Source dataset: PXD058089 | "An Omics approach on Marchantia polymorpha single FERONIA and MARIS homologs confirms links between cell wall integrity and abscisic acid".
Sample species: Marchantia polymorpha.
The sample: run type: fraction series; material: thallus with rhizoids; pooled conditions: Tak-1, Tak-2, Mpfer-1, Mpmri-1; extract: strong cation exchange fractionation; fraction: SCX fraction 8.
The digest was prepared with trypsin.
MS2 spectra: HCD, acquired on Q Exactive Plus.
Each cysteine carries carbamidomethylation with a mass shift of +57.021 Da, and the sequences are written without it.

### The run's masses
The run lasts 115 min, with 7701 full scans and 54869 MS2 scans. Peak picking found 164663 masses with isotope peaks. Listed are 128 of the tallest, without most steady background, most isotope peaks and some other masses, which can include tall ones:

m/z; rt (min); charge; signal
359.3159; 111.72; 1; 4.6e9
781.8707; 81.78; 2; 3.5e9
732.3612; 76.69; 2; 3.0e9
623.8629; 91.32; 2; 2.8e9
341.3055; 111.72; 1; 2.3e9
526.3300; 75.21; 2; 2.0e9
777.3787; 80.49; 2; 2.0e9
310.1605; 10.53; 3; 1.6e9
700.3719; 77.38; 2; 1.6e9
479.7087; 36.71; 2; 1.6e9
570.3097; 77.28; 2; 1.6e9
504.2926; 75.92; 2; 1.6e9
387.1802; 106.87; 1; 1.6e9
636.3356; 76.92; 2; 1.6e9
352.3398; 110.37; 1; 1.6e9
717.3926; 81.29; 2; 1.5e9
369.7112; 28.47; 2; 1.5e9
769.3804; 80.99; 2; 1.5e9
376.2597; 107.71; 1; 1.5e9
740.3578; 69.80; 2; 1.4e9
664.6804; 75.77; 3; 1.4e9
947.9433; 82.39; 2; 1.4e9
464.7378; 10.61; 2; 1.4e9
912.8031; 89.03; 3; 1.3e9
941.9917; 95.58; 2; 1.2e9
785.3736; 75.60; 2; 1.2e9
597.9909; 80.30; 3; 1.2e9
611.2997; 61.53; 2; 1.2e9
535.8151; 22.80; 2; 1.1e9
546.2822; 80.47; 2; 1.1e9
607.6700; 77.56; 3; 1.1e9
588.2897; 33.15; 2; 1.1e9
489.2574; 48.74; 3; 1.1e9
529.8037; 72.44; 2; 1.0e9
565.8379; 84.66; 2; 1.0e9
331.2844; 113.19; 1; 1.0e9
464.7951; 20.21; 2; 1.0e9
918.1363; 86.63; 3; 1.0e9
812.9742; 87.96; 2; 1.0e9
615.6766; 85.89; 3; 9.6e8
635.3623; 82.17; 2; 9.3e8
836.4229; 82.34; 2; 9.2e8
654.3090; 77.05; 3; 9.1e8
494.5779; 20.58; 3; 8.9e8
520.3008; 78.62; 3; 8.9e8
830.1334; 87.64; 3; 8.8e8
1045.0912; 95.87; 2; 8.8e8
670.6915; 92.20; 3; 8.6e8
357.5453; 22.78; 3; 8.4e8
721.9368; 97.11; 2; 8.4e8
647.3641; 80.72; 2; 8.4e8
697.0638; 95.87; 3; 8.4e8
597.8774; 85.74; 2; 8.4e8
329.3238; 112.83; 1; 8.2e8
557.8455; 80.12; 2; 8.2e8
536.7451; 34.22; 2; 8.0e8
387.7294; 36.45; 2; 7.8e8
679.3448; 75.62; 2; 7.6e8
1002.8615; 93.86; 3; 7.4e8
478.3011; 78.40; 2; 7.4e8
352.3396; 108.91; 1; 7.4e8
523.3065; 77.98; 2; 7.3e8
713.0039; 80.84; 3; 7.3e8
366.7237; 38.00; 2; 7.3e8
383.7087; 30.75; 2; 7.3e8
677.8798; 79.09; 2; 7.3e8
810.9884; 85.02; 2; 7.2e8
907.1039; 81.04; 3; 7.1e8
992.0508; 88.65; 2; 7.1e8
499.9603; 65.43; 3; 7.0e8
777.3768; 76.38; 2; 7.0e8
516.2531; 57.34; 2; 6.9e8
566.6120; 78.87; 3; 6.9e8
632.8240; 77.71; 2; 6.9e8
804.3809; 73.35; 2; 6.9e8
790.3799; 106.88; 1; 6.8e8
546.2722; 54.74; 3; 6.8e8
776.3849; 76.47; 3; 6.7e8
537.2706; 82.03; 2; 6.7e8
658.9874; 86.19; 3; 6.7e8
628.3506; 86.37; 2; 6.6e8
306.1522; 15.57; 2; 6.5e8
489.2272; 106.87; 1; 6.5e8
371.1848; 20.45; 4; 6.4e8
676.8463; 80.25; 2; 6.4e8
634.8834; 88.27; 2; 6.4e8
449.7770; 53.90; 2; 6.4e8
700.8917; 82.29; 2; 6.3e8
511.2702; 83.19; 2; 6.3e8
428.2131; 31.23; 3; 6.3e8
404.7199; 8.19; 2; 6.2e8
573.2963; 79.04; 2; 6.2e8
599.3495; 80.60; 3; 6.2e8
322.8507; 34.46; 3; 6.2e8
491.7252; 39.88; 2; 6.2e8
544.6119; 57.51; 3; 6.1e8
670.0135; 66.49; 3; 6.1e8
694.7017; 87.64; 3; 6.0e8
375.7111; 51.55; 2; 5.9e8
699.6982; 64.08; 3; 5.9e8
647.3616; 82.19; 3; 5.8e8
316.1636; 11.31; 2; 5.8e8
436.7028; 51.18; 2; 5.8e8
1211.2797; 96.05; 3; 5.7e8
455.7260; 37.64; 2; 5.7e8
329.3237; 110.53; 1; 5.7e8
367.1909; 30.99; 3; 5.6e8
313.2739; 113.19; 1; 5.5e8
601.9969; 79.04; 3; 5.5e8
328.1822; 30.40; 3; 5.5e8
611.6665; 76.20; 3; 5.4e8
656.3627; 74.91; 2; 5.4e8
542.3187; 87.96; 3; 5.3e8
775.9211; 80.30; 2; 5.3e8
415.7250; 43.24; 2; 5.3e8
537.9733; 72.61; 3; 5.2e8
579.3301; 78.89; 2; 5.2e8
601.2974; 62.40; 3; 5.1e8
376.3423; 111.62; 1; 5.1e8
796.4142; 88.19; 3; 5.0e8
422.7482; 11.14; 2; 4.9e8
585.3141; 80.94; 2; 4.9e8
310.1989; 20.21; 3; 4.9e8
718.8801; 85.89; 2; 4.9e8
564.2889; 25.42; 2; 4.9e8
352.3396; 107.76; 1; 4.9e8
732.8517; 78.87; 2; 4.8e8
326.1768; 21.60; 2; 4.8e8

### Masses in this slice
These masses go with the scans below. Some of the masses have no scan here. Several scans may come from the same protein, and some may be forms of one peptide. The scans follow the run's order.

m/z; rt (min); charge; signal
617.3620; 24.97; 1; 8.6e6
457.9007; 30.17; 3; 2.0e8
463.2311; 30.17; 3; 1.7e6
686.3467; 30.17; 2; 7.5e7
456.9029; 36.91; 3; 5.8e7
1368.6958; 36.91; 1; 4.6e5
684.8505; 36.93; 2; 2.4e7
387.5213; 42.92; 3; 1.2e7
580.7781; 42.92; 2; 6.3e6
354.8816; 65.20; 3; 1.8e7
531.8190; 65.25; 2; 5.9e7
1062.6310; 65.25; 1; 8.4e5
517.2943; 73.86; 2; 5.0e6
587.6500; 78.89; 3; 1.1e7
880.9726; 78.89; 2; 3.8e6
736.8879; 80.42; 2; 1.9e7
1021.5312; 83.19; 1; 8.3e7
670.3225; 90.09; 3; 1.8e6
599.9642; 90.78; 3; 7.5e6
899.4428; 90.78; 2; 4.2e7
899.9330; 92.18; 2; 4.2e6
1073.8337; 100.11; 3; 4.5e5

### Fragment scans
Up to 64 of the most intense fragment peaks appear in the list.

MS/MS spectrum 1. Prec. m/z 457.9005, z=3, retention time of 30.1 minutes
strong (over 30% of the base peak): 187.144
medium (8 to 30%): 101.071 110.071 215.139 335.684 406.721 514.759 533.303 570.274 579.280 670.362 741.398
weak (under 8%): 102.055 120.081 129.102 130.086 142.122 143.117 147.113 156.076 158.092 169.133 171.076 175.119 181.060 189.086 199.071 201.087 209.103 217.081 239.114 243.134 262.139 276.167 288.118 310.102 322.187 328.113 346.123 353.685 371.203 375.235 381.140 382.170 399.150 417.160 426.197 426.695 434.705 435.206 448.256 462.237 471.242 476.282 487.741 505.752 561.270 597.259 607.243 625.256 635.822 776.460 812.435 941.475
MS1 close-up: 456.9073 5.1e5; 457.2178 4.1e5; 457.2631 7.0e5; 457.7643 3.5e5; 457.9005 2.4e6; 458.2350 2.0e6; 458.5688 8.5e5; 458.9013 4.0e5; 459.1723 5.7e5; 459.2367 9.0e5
Best match: TIESEAAHGTVTR (confidence 99%)
Peak identities:
102.055 immonium E
110.071 immonium H
158.092 y1-NH3
175.119 y1
187.144 a2
189.086 internal ES-CO
199.071 internal ES-H2O
201.087 internal EA
209.103 internal AH
215.139 b2
217.081 internal ES
243.134 internal IE
276.167 y2
288.118 internal SEA
328.113 internal ESE-H2O
335.684 y6++
346.123 internal ESE
371.203 y7++
375.235 y3
406.721 y8++
417.160 internal ESEA
462.237 y9-H2O++
471.242 y9++
476.282 y4
505.752 y10-H2O++
514.759 y10++
533.303 y5
570.274 y11-H2O++
579.280 y11++
635.822 y12++
670.362 y6
741.398 y7
812.435 y8
941.475 y9

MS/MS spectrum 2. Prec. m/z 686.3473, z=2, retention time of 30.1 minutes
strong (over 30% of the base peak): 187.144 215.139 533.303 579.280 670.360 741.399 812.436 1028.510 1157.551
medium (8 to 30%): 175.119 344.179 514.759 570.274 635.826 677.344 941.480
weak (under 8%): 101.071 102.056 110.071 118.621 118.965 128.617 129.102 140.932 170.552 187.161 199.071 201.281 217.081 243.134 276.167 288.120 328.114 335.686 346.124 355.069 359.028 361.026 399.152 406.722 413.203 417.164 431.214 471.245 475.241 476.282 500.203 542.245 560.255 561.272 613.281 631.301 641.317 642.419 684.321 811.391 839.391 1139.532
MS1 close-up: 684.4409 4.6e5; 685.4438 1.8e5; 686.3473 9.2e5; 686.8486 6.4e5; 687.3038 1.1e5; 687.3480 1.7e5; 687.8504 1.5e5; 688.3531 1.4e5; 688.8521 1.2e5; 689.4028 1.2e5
The same neutral mass as scan 1, at another charge and at about the same time. The peaks in common include scan 1's y7, y8, y8++, y9, y9++, y10++, y11++ and y12++.
Best match: TIESEAAHGTVTR (confidence 99%)
Peak identities:
102.056 immonium E
110.071 immonium H
175.119 y1
187.144 a2
199.071 internal ES-H2O
215.139 b2
217.081 internal ES
243.134 internal IE
276.167 y2
288.120 internal SEA
328.114 internal ESE-H2O
335.686 y6++
344.179 b3
346.124 internal ESE
406.722 y8++
413.203 b4-H2O
417.164 internal ESEA
431.214 b4
471.245 y9++
476.282 y4
514.759 y10++
533.303 y5
542.245 b5-H2O
560.255 b5
570.274 y11-H2O++
579.280 y11++
613.281 b6-H2O
635.826 y12++
670.360 y6
677.344 precursor-H2O++
684.321 b7-H2O
741.399 y7
811.391 a8
812.436 y8
839.391 b8
941.480 y9
1028.510 y10
1139.532 y11-H2O
1157.551 y11

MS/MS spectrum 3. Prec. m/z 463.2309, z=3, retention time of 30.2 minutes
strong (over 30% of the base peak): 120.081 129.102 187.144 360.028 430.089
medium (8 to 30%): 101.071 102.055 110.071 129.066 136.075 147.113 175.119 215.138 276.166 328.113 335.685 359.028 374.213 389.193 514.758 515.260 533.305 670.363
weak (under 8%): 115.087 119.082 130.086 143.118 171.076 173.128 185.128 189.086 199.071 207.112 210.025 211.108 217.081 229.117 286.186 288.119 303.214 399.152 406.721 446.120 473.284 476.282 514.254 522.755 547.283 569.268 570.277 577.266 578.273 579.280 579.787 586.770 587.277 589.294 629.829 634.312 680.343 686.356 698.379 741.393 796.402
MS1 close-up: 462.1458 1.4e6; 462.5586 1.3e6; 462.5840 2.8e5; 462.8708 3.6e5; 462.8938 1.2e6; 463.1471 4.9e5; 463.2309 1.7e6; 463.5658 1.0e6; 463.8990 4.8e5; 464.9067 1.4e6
Best match: unidentified

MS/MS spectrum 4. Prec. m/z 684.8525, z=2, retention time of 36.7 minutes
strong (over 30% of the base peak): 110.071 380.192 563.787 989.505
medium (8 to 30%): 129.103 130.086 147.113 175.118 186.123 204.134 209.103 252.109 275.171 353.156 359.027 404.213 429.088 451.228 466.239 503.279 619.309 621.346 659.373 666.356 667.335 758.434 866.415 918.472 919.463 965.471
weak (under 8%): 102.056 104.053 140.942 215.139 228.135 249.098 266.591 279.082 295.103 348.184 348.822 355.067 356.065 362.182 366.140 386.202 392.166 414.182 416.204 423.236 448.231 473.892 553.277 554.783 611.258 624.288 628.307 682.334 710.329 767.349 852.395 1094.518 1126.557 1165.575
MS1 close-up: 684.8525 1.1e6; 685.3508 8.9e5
Best match: LEHACVGVVEAGK (confidence 99%)
Peak identities:
102.056 immonium E
110.071 immonium H
129.103 y1-H2O
130.086 y1-NH3
147.113 y1
186.123 y2-H2O
204.134 y2
209.103 internal HA
215.139 a2
275.171 y3
362.182 b3-H2O
380.192 b3
386.202 y4-H2O
404.213 y4
423.236 a4
451.228 b4
503.279 y5
554.783 y11-H2O++
563.787 y11++
611.258 b5
619.309 y12-H2O++
628.307 y12++
659.373 y7
682.334 a6
710.329 b6
758.434 y8
767.349 b7
866.415 b8
918.472 y9
989.505 y10
1094.518 b10
1126.557 y11
1165.575 b11

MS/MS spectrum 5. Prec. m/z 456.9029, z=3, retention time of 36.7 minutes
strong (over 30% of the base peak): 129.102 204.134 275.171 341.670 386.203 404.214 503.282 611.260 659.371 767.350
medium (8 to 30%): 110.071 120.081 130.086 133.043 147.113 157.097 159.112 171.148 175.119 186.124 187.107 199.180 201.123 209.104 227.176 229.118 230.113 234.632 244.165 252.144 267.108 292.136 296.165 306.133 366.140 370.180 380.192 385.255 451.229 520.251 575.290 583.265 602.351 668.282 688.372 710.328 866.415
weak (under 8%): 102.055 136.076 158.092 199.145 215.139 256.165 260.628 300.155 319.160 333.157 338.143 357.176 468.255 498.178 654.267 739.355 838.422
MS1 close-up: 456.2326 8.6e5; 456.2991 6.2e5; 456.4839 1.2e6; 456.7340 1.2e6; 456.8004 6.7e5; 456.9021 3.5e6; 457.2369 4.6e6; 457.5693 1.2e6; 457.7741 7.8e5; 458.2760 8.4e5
Same neutral mass as scan 4, in a different charge state and at about the same time. Recurring here: that scan's b7, b8, y1, y2, y3, y4, y5 and y7.
Best match: LEHACVGVVEAGK (confidence 99%)
Peak identities:
102.055 immonium E
110.071 immonium H
129.102 y1-H2O
130.086 y1-NH3
133.043 immonium C(cam)
147.113 y1
157.097 internal VG
171.148 internal VV-CO
186.124 y2-H2O
187.107 y2-NH3
199.145 internal VV
201.123 internal VE-CO
204.134 y2
209.104 internal HA
215.139 a2
229.118 internal VE
252.144 y5++
256.165 internal VGV
267.108 internal EH
275.171 y3
300.155 internal VEA
306.133 b5++
338.143 internal EHA
357.176 internal VEAG
380.192 b3
386.203 y4-H2O
404.214 y4
451.229 b4
498.178 internal EHAC
503.282 y5
583.265 a5
602.351 y6
611.260 b5
659.371 y7
710.328 b6
739.355 a7
767.350 b7
838.422 a8
866.415 b8

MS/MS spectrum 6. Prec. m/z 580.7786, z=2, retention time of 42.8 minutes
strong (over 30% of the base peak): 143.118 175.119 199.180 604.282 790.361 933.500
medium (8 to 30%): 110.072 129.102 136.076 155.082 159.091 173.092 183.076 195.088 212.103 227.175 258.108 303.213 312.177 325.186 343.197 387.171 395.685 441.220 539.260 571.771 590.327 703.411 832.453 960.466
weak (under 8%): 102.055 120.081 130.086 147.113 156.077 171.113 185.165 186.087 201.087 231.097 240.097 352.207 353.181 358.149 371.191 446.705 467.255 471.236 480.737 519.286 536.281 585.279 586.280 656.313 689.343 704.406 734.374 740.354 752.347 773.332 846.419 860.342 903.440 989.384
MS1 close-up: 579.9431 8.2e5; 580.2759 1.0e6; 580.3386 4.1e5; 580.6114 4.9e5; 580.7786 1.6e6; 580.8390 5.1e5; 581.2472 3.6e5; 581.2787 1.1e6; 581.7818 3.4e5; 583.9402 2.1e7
Best match: EAGIWYEHR (confidence 99%)
Peak identities:
102.055 a1
110.072 immonium H
136.076 immonium Y
143.118 internal GI-CO
159.091 immonium W
171.113 internal GI
173.092 a2
175.119 y1
183.076 b2-H2O
201.087 b2
240.097 b3-H2O
258.108 b3
312.177 y2
343.197 a4
353.181 b4-H2O
371.191 b4
387.171 y5-NH3++
395.685 y5++
441.220 y3
480.737 y7++
539.260 b5-H2O
571.771 precursor-H2O++
604.282 y4
773.332 y5-NH3
790.361 y5
903.440 y6
960.466 y7

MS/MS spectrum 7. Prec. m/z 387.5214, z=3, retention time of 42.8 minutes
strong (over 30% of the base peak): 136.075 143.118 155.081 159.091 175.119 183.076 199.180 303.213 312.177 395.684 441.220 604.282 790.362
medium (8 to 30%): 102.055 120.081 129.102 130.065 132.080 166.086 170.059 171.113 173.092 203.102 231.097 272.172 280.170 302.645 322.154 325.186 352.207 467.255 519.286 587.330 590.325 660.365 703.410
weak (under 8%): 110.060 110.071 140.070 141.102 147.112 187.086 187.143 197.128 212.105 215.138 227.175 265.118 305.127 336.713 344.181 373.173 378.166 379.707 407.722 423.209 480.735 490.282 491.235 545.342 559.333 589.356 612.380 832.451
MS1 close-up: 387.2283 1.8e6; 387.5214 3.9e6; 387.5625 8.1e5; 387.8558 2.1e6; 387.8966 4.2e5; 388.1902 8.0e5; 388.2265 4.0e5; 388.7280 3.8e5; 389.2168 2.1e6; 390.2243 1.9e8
Same neutral mass as scan 6, at another charge and at about the same time. The peaks in common include scan 6's y1, y2, y3, y4, y5, y5++ and y7++.
Best match: EAGIWYEHR (confidence 99%)
Peak identities:
102.055 a1
110.071 immonium H
136.075 immonium Y
143.118 internal GI-CO
159.091 immonium W
171.113 internal GI
173.092 a2
175.119 y1
183.076 b2-H2O
212.105 y3-H2O++
302.645 y4++
312.177 y2
395.684 y5++
423.209 y3-H2O
441.220 y3
480.735 y7++
604.282 y4
790.362 y5

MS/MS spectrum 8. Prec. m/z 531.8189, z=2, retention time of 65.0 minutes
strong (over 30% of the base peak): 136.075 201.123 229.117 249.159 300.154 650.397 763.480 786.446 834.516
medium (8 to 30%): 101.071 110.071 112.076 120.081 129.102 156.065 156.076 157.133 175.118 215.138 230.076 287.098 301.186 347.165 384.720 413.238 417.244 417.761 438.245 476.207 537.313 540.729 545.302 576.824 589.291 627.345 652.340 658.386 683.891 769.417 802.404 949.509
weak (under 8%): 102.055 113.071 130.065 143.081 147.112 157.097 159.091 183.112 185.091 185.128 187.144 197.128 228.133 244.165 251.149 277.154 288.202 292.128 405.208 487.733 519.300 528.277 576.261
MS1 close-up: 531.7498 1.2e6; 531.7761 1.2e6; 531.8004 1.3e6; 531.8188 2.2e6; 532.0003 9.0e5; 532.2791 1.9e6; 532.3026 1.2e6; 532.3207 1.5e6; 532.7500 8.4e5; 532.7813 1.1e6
Best match: DLAILVHGPK (confidence 99%)
Peak identities:
110.071 immonium H
129.102 y1-H2O
147.112 y1
157.133 internal LA-CO
185.128 internal LA
201.123 a2
229.117 b2
244.165 y2
300.154 b3
301.186 y3
413.238 b4
417.761 y8++
438.245 y4
537.313 y5
650.397 y6
763.480 y7
834.516 y8

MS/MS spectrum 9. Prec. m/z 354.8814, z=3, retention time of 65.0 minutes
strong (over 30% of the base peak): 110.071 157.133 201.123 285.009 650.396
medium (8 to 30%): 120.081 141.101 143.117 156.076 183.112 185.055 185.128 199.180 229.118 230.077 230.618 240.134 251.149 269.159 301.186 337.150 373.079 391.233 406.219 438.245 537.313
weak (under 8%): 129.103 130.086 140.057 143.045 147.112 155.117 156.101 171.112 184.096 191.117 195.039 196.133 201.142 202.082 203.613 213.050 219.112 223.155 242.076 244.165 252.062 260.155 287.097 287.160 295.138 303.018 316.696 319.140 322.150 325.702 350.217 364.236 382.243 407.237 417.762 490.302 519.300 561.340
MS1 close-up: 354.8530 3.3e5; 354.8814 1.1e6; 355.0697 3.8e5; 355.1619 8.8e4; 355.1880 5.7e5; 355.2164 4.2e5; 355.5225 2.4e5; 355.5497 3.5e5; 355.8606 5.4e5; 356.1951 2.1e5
The same neutral mass as scan 8, at another charge and at about the same time. The peaks in common include scan 8's b2, y1, y2, y3, y4, y5, y6 and y8++.
Best match: DLAILVHGPK (confidence 99%)
Peak identities:
110.071 immonium H
129.103 y1-H2O
130.086 y1-NH3
147.112 y1
201.123 a2
229.118 b2
244.165 y2
269.159 y5++
301.186 y3
325.702 y6++
350.217 internal LVH
382.243 y7++
407.237 internal LVHG
417.762 y8++
438.245 y4
537.313 y5
650.396 y6

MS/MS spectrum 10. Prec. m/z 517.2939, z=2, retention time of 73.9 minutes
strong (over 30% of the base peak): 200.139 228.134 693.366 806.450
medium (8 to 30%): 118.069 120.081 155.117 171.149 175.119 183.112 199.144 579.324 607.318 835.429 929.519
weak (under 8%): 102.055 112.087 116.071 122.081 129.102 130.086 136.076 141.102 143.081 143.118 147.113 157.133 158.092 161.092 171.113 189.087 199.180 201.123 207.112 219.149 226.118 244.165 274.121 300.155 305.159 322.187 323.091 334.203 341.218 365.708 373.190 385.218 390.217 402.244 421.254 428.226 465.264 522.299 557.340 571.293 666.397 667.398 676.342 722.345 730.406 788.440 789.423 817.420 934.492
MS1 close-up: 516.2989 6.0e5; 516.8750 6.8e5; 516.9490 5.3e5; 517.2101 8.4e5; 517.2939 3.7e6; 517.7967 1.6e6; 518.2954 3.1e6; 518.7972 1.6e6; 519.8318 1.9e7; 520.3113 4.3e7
Best match: NILNGTVFR (confidence 99%)
Peak identities:
112.087 immonium R-NH3
120.081 immonium F
158.092 y1-NH3
175.119 y1
183.112 internal TV-H2O
200.139 a2
201.123 internal TV
228.134 b2
305.159 y2-NH3
322.187 y2
341.218 b3
421.254 y3
522.299 y4
579.324 y5
676.342 y6-NH3
693.366 y6
788.440 y7-H2O
789.423 y7-NH3
806.450 y7

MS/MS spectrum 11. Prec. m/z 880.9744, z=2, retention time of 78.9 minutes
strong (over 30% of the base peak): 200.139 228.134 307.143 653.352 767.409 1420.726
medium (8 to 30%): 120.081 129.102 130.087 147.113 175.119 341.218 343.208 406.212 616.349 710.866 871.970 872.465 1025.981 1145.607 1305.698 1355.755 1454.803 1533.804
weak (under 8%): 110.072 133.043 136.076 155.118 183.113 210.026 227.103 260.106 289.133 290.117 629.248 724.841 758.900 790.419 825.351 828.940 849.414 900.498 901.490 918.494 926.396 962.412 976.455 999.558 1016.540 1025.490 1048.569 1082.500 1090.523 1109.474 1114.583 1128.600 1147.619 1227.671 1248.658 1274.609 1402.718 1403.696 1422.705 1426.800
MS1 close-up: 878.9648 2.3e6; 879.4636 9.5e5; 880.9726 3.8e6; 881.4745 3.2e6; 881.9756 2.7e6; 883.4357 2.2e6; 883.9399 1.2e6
Against scan 10, this peptide measures about 727.36 Da heavier. Recurring here: scan 10's b2 and b3. Moved by the same mass: scan 10's y6 to 1420.726 (y12 here), y7 to 1533.804 (y13 here).
Best match: NILN[+0.9840]GTVFREPIVCK (confidence 99%)
Peak identities:
120.081 immonium F
129.102 y1-H2O
130.087 y1-NH3
133.043 immonium C(cam)
147.113 y1
200.139 a2
227.103 internal EP
228.134 b2
260.106 internal VC
289.133 y2-H2O
290.117 y2-NH3
307.143 y2
341.218 b3
406.212 y3
616.349 y5
653.352 y11++
710.866 y12++
758.900 y13-NH3++
767.409 y13++
871.970 precursor-H2O++
872.465 precursor-NH3++
901.490 y7
1048.569 y8
1147.619 y9
1305.698 y11
1402.718 y12-H2O
1403.696 y12-NH3
1420.726 y12
1426.800 a13
1454.803 b13
1533.804 y13

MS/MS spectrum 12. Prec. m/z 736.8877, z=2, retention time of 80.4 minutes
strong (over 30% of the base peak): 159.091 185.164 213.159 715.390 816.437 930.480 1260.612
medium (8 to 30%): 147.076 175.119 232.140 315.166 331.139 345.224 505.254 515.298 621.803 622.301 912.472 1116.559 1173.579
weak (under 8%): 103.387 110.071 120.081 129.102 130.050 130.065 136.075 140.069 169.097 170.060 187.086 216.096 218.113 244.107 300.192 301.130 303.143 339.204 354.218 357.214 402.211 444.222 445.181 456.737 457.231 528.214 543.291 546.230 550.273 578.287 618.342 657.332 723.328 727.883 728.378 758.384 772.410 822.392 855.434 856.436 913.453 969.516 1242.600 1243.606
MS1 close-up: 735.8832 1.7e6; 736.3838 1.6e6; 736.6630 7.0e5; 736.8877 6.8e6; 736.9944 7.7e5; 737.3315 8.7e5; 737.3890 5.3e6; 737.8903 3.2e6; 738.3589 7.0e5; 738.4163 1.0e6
Best match: LVSGWNTPICIGR (confidence 99%)
Peak identities:
159.091 immonium W
175.119 y1
185.164 a2
213.159 b2
216.096 internal NT
232.140 y2
244.107 internal GW
300.192 b3
301.130 internal WN
331.139 internal SGW
339.204 b4-H2O
345.224 y3
357.214 b4
445.181 internal SGWN
456.737 y8-H2O++
457.231 y8-NH3++
505.254 y4
515.298 a5
543.291 b5
550.273 y9-NH3++
578.287 y10-H2O++
618.342 y5
621.803 y11-H2O++
622.301 y11-NH3++
657.332 b6
715.390 y6
727.883 precursor-H2O++
728.378 precursor-NH3++
758.384 b7
816.437 y7
855.434 b8
912.472 y8-H2O
913.453 y8-NH3
930.480 y8
1116.559 y9
1173.579 y10
1242.600 y11-H2O
1243.606 y11-H2O 13C
1260.612 y11

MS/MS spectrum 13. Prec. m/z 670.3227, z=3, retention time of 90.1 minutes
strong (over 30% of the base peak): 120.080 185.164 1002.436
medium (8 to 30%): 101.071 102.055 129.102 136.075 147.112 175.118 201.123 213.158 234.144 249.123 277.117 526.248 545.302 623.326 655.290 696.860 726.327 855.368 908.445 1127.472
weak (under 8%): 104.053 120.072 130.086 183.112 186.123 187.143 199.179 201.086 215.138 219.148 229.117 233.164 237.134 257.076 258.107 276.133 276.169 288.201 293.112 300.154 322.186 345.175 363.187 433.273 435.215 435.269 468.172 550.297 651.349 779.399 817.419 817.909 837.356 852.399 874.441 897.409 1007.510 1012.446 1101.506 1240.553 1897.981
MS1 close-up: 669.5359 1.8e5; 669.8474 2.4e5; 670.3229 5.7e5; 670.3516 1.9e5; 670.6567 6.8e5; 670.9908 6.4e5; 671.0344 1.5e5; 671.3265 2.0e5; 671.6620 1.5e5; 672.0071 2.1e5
Best match: FKDIFQEVFEAEYESK (confidence 99%)
Peak identities:
101.071 immonium Q
102.055 immonium E
120.080 immonium F
129.102 y1-H2O
130.086 y1-NH3
136.075 immonium Y
147.112 y1
201.086 internal EA
201.123 internal DI-CO
229.117 internal DI
234.144 y2
249.123 internal FE-CO
258.107 internal QE
276.133 internal FQ
276.169 b2
277.117 internal FE
293.112 internal EY
345.175 y3-H2O
363.187 y3
526.248 y4
651.349 b5
655.290 y5
726.327 y6
779.399 b6
837.356 y7-H2O
855.368 y7
908.445 b7
1002.436 y8
1007.510 b8
1101.506 y9

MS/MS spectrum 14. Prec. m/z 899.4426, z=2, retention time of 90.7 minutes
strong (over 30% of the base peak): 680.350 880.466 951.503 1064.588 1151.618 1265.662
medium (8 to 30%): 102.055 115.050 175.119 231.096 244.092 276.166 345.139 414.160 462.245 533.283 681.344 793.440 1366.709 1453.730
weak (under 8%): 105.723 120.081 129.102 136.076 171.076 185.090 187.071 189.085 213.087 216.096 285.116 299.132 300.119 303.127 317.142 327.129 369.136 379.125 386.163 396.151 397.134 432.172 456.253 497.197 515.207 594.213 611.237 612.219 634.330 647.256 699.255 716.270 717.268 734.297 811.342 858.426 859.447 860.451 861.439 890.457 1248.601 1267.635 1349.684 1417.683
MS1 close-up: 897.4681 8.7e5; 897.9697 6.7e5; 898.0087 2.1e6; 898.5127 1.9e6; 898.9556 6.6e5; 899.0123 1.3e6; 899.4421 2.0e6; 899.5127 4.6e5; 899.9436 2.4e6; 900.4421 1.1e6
Best match: GGETSTNSIASIFAWTR (confidence 99%)
Peak identities:
102.055 immonium E
115.050 b2
120.081 immonium F
171.076 internal TS-H2O
175.119 y1
187.071 internal GE
189.085 internal TS
213.087 internal ET-H2O
216.096 a3
231.096 internal ET
244.092 b3
276.166 y2
285.116 internal STN-H2O
303.127 internal STN
317.142 a4
327.129 b4-H2O
345.139 b4
414.160 b5-H2O
432.172 b5
462.245 y3
515.207 b6-H2O
533.283 y4
647.256 b7
680.350 y5
717.268 b8-NH3
734.297 b8
793.440 y6
880.466 y7
951.503 y8
1064.588 y9
1151.618 y10
1265.662 y11
1349.684 y12-NH3
1366.709 y12
1453.730 y13

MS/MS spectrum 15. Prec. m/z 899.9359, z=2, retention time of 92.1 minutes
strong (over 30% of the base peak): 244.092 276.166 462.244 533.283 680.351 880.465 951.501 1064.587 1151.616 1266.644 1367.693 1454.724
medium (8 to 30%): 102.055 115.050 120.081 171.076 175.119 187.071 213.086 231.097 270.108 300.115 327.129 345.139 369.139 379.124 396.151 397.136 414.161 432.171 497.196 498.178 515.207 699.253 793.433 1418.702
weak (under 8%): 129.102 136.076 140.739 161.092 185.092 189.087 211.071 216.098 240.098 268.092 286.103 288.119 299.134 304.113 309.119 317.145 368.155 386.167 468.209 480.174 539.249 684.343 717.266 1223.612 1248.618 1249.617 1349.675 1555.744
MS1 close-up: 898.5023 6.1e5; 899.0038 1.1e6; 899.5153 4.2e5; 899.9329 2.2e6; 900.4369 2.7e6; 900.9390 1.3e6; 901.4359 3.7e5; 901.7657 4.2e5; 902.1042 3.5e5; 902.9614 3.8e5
Against scan 14, this peptide measures about 0.99 Da heavier. Shared peaks include scan 14's y3, y4, y5, y6, y7, y8, y9 and y10. Shifted by that mass: that scan's y11 to 1266.644, y12 to 1367.693, y13 to 1454.724.
Best match: GGETSTN[+0.9840]SIASIFAWTR (confidence 99%)
Peak identities:
102.055 immonium E
115.050 b2
120.081 immonium F
161.092 internal TS-CO
171.076 internal TS-H2O
175.119 y1
187.071 internal GE
189.087 internal TS
213.086 internal ET-H2O
216.098 a3
231.097 internal ET
244.092 b3
270.108 internal GET-H2O
276.166 y2
286.103 internal STN[+0.9840]-H2O
288.119 internal GET
304.113 internal STN[+0.9840]
317.145 a4
327.129 b4-H2O
345.139 b4
414.161 b5-H2O
432.171 b5
462.244 y3
515.207 b6-H2O
533.283 y4
680.351 y5
684.343 y12++
717.266 b8-H2O
793.433 y6
880.465 y7
951.501 y8
1064.587 y9
1151.616 y10
1249.617 y11-NH3
1266.644 y11
1349.675 y12-H2O
1367.693 y12
1454.724 y13

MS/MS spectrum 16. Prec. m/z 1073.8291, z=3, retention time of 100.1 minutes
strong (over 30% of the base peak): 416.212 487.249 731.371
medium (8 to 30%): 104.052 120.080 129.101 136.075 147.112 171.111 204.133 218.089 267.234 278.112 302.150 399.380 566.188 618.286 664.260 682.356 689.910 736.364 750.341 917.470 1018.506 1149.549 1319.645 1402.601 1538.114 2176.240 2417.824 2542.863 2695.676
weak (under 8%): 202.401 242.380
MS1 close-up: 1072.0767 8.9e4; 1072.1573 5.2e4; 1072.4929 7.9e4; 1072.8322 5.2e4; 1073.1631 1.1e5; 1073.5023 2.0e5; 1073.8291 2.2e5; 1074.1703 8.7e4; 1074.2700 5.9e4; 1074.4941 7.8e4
Best match: NYDGDVQSDMLAQ[+0.9840]GFGSLGLMTSVLMAPDGK as its M+1 isotope (confidence 40%); alternatively NYDGDVQ[+0.9840]SDMLAQGFGSLGLMTSVLMAPDGK as its M+1 isotope (confidence 35%); alternatively NYDGDVQSDMLAQGFGSLGLMTSVLMAPDGK as its M+2 isotope (confidence 15%)
Peak identities (first sequence):
104.052 immonium M
120.080 immonium F
129.101 y1-H2O
136.075 immonium Y
147.112 y1
171.111 internal LG
204.133 y2
278.112 b2
302.150 internal GLM
416.212 y4
487.249 y5
618.286 y6
664.260 b6
731.371 y7
917.470 y9
1018.506 y10
1149.549 y11

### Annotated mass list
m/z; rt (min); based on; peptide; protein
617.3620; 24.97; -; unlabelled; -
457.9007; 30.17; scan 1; TIESEAAHGTVTR; isocitrate dehydrogenase (NADP(+)) (A0A176VVJ8)
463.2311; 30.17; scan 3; unlabelled; -
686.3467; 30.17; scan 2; TIESEAAHGTVTR; isocitrate dehydrogenase (NADP(+)) (A0A176VVJ8)
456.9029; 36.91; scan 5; LEHACVGVVEAGK; isocitrate dehydrogenase (NADP(+)) (A0A176VVJ8)
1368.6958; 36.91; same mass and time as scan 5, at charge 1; LEHACVGVVEAGK; isocitrate dehydrogenase (NADP(+)) (A0A176VVJ8)
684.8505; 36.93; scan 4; LEHACVGVVEAGK; isocitrate dehydrogenase (NADP(+)) (A0A176VVJ8)
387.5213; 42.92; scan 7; EAGIWYEHR; isocitrate dehydrogenase (NADP(+)) (A0A176VVJ8)
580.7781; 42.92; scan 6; EAGIWYEHR; isocitrate dehydrogenase (NADP(+)) (A0A176VVJ8)
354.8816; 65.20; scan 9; DLAILVHGPK; isocitrate dehydrogenase (NADP(+)) (A0A176VVJ8)
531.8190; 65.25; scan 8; DLAILVHGPK; isocitrate dehydrogenase (NADP(+)) (A0A176VVJ8)
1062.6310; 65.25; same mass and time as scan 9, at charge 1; DLAILVHGPK; isocitrate dehydrogenase (NADP(+)) (A0A176VVJ8)
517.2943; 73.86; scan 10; NILNGTVFR; isocitrate dehydrogenase (NADP(+)) (A0A176VVJ8)
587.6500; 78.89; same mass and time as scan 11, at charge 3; NILN[+0.9840]GTVFREPIVCK; isocitrate dehydrogenase (NADP(+)) (A0A176VVJ8)
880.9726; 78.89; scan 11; NILN[+0.9840]GTVFREPIVCK; isocitrate dehydrogenase (NADP(+)) (A0A176VVJ8)
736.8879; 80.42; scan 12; LVSGWNTPICIGR; isocitrate dehydrogenase (NADP(+)) (A0A176VVJ8)
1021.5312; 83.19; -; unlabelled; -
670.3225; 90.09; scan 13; FKDIFQEVFEAEYESK; isocitrate dehydrogenase (NADP(+)) (A0A176VVJ8)
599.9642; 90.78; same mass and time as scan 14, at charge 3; GGETSTNSIASIFAWTR; isocitrate dehydrogenase (NADP(+)) (A0A176VVJ8)
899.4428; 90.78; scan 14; GGETSTNSIASIFAWTR; isocitrate dehydrogenase (NADP(+)) (A0A176VVJ8)
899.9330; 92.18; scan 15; GGETSTN[+0.9840]SIASIFAWTR; isocitrate dehydrogenase (NADP(+)) (A0A176VVJ8)
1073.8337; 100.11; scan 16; NYDGDVQSDMLAQ[+0.9840]GFGSLGLMTSVLMAPDGK as its M+1 isotope (uncertain); isocitrate dehydrogenase (NADP(+)) (A0A176VVJ8)

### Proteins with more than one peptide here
- Scans 1, 2, 4, 5, 6, 7, 8, 9, 10, 11, 12, 13, 14, 15 and 16: 10 peptides of isocitrate dehydrogenase (NADP(+)) (AXG93_4242s1020, A0A176VVJ8). These scans cover residues 246-260, 265-277, 368-383, 386-394, 416-459, 467-483, 504-516 and 520-529 of its 672 residues.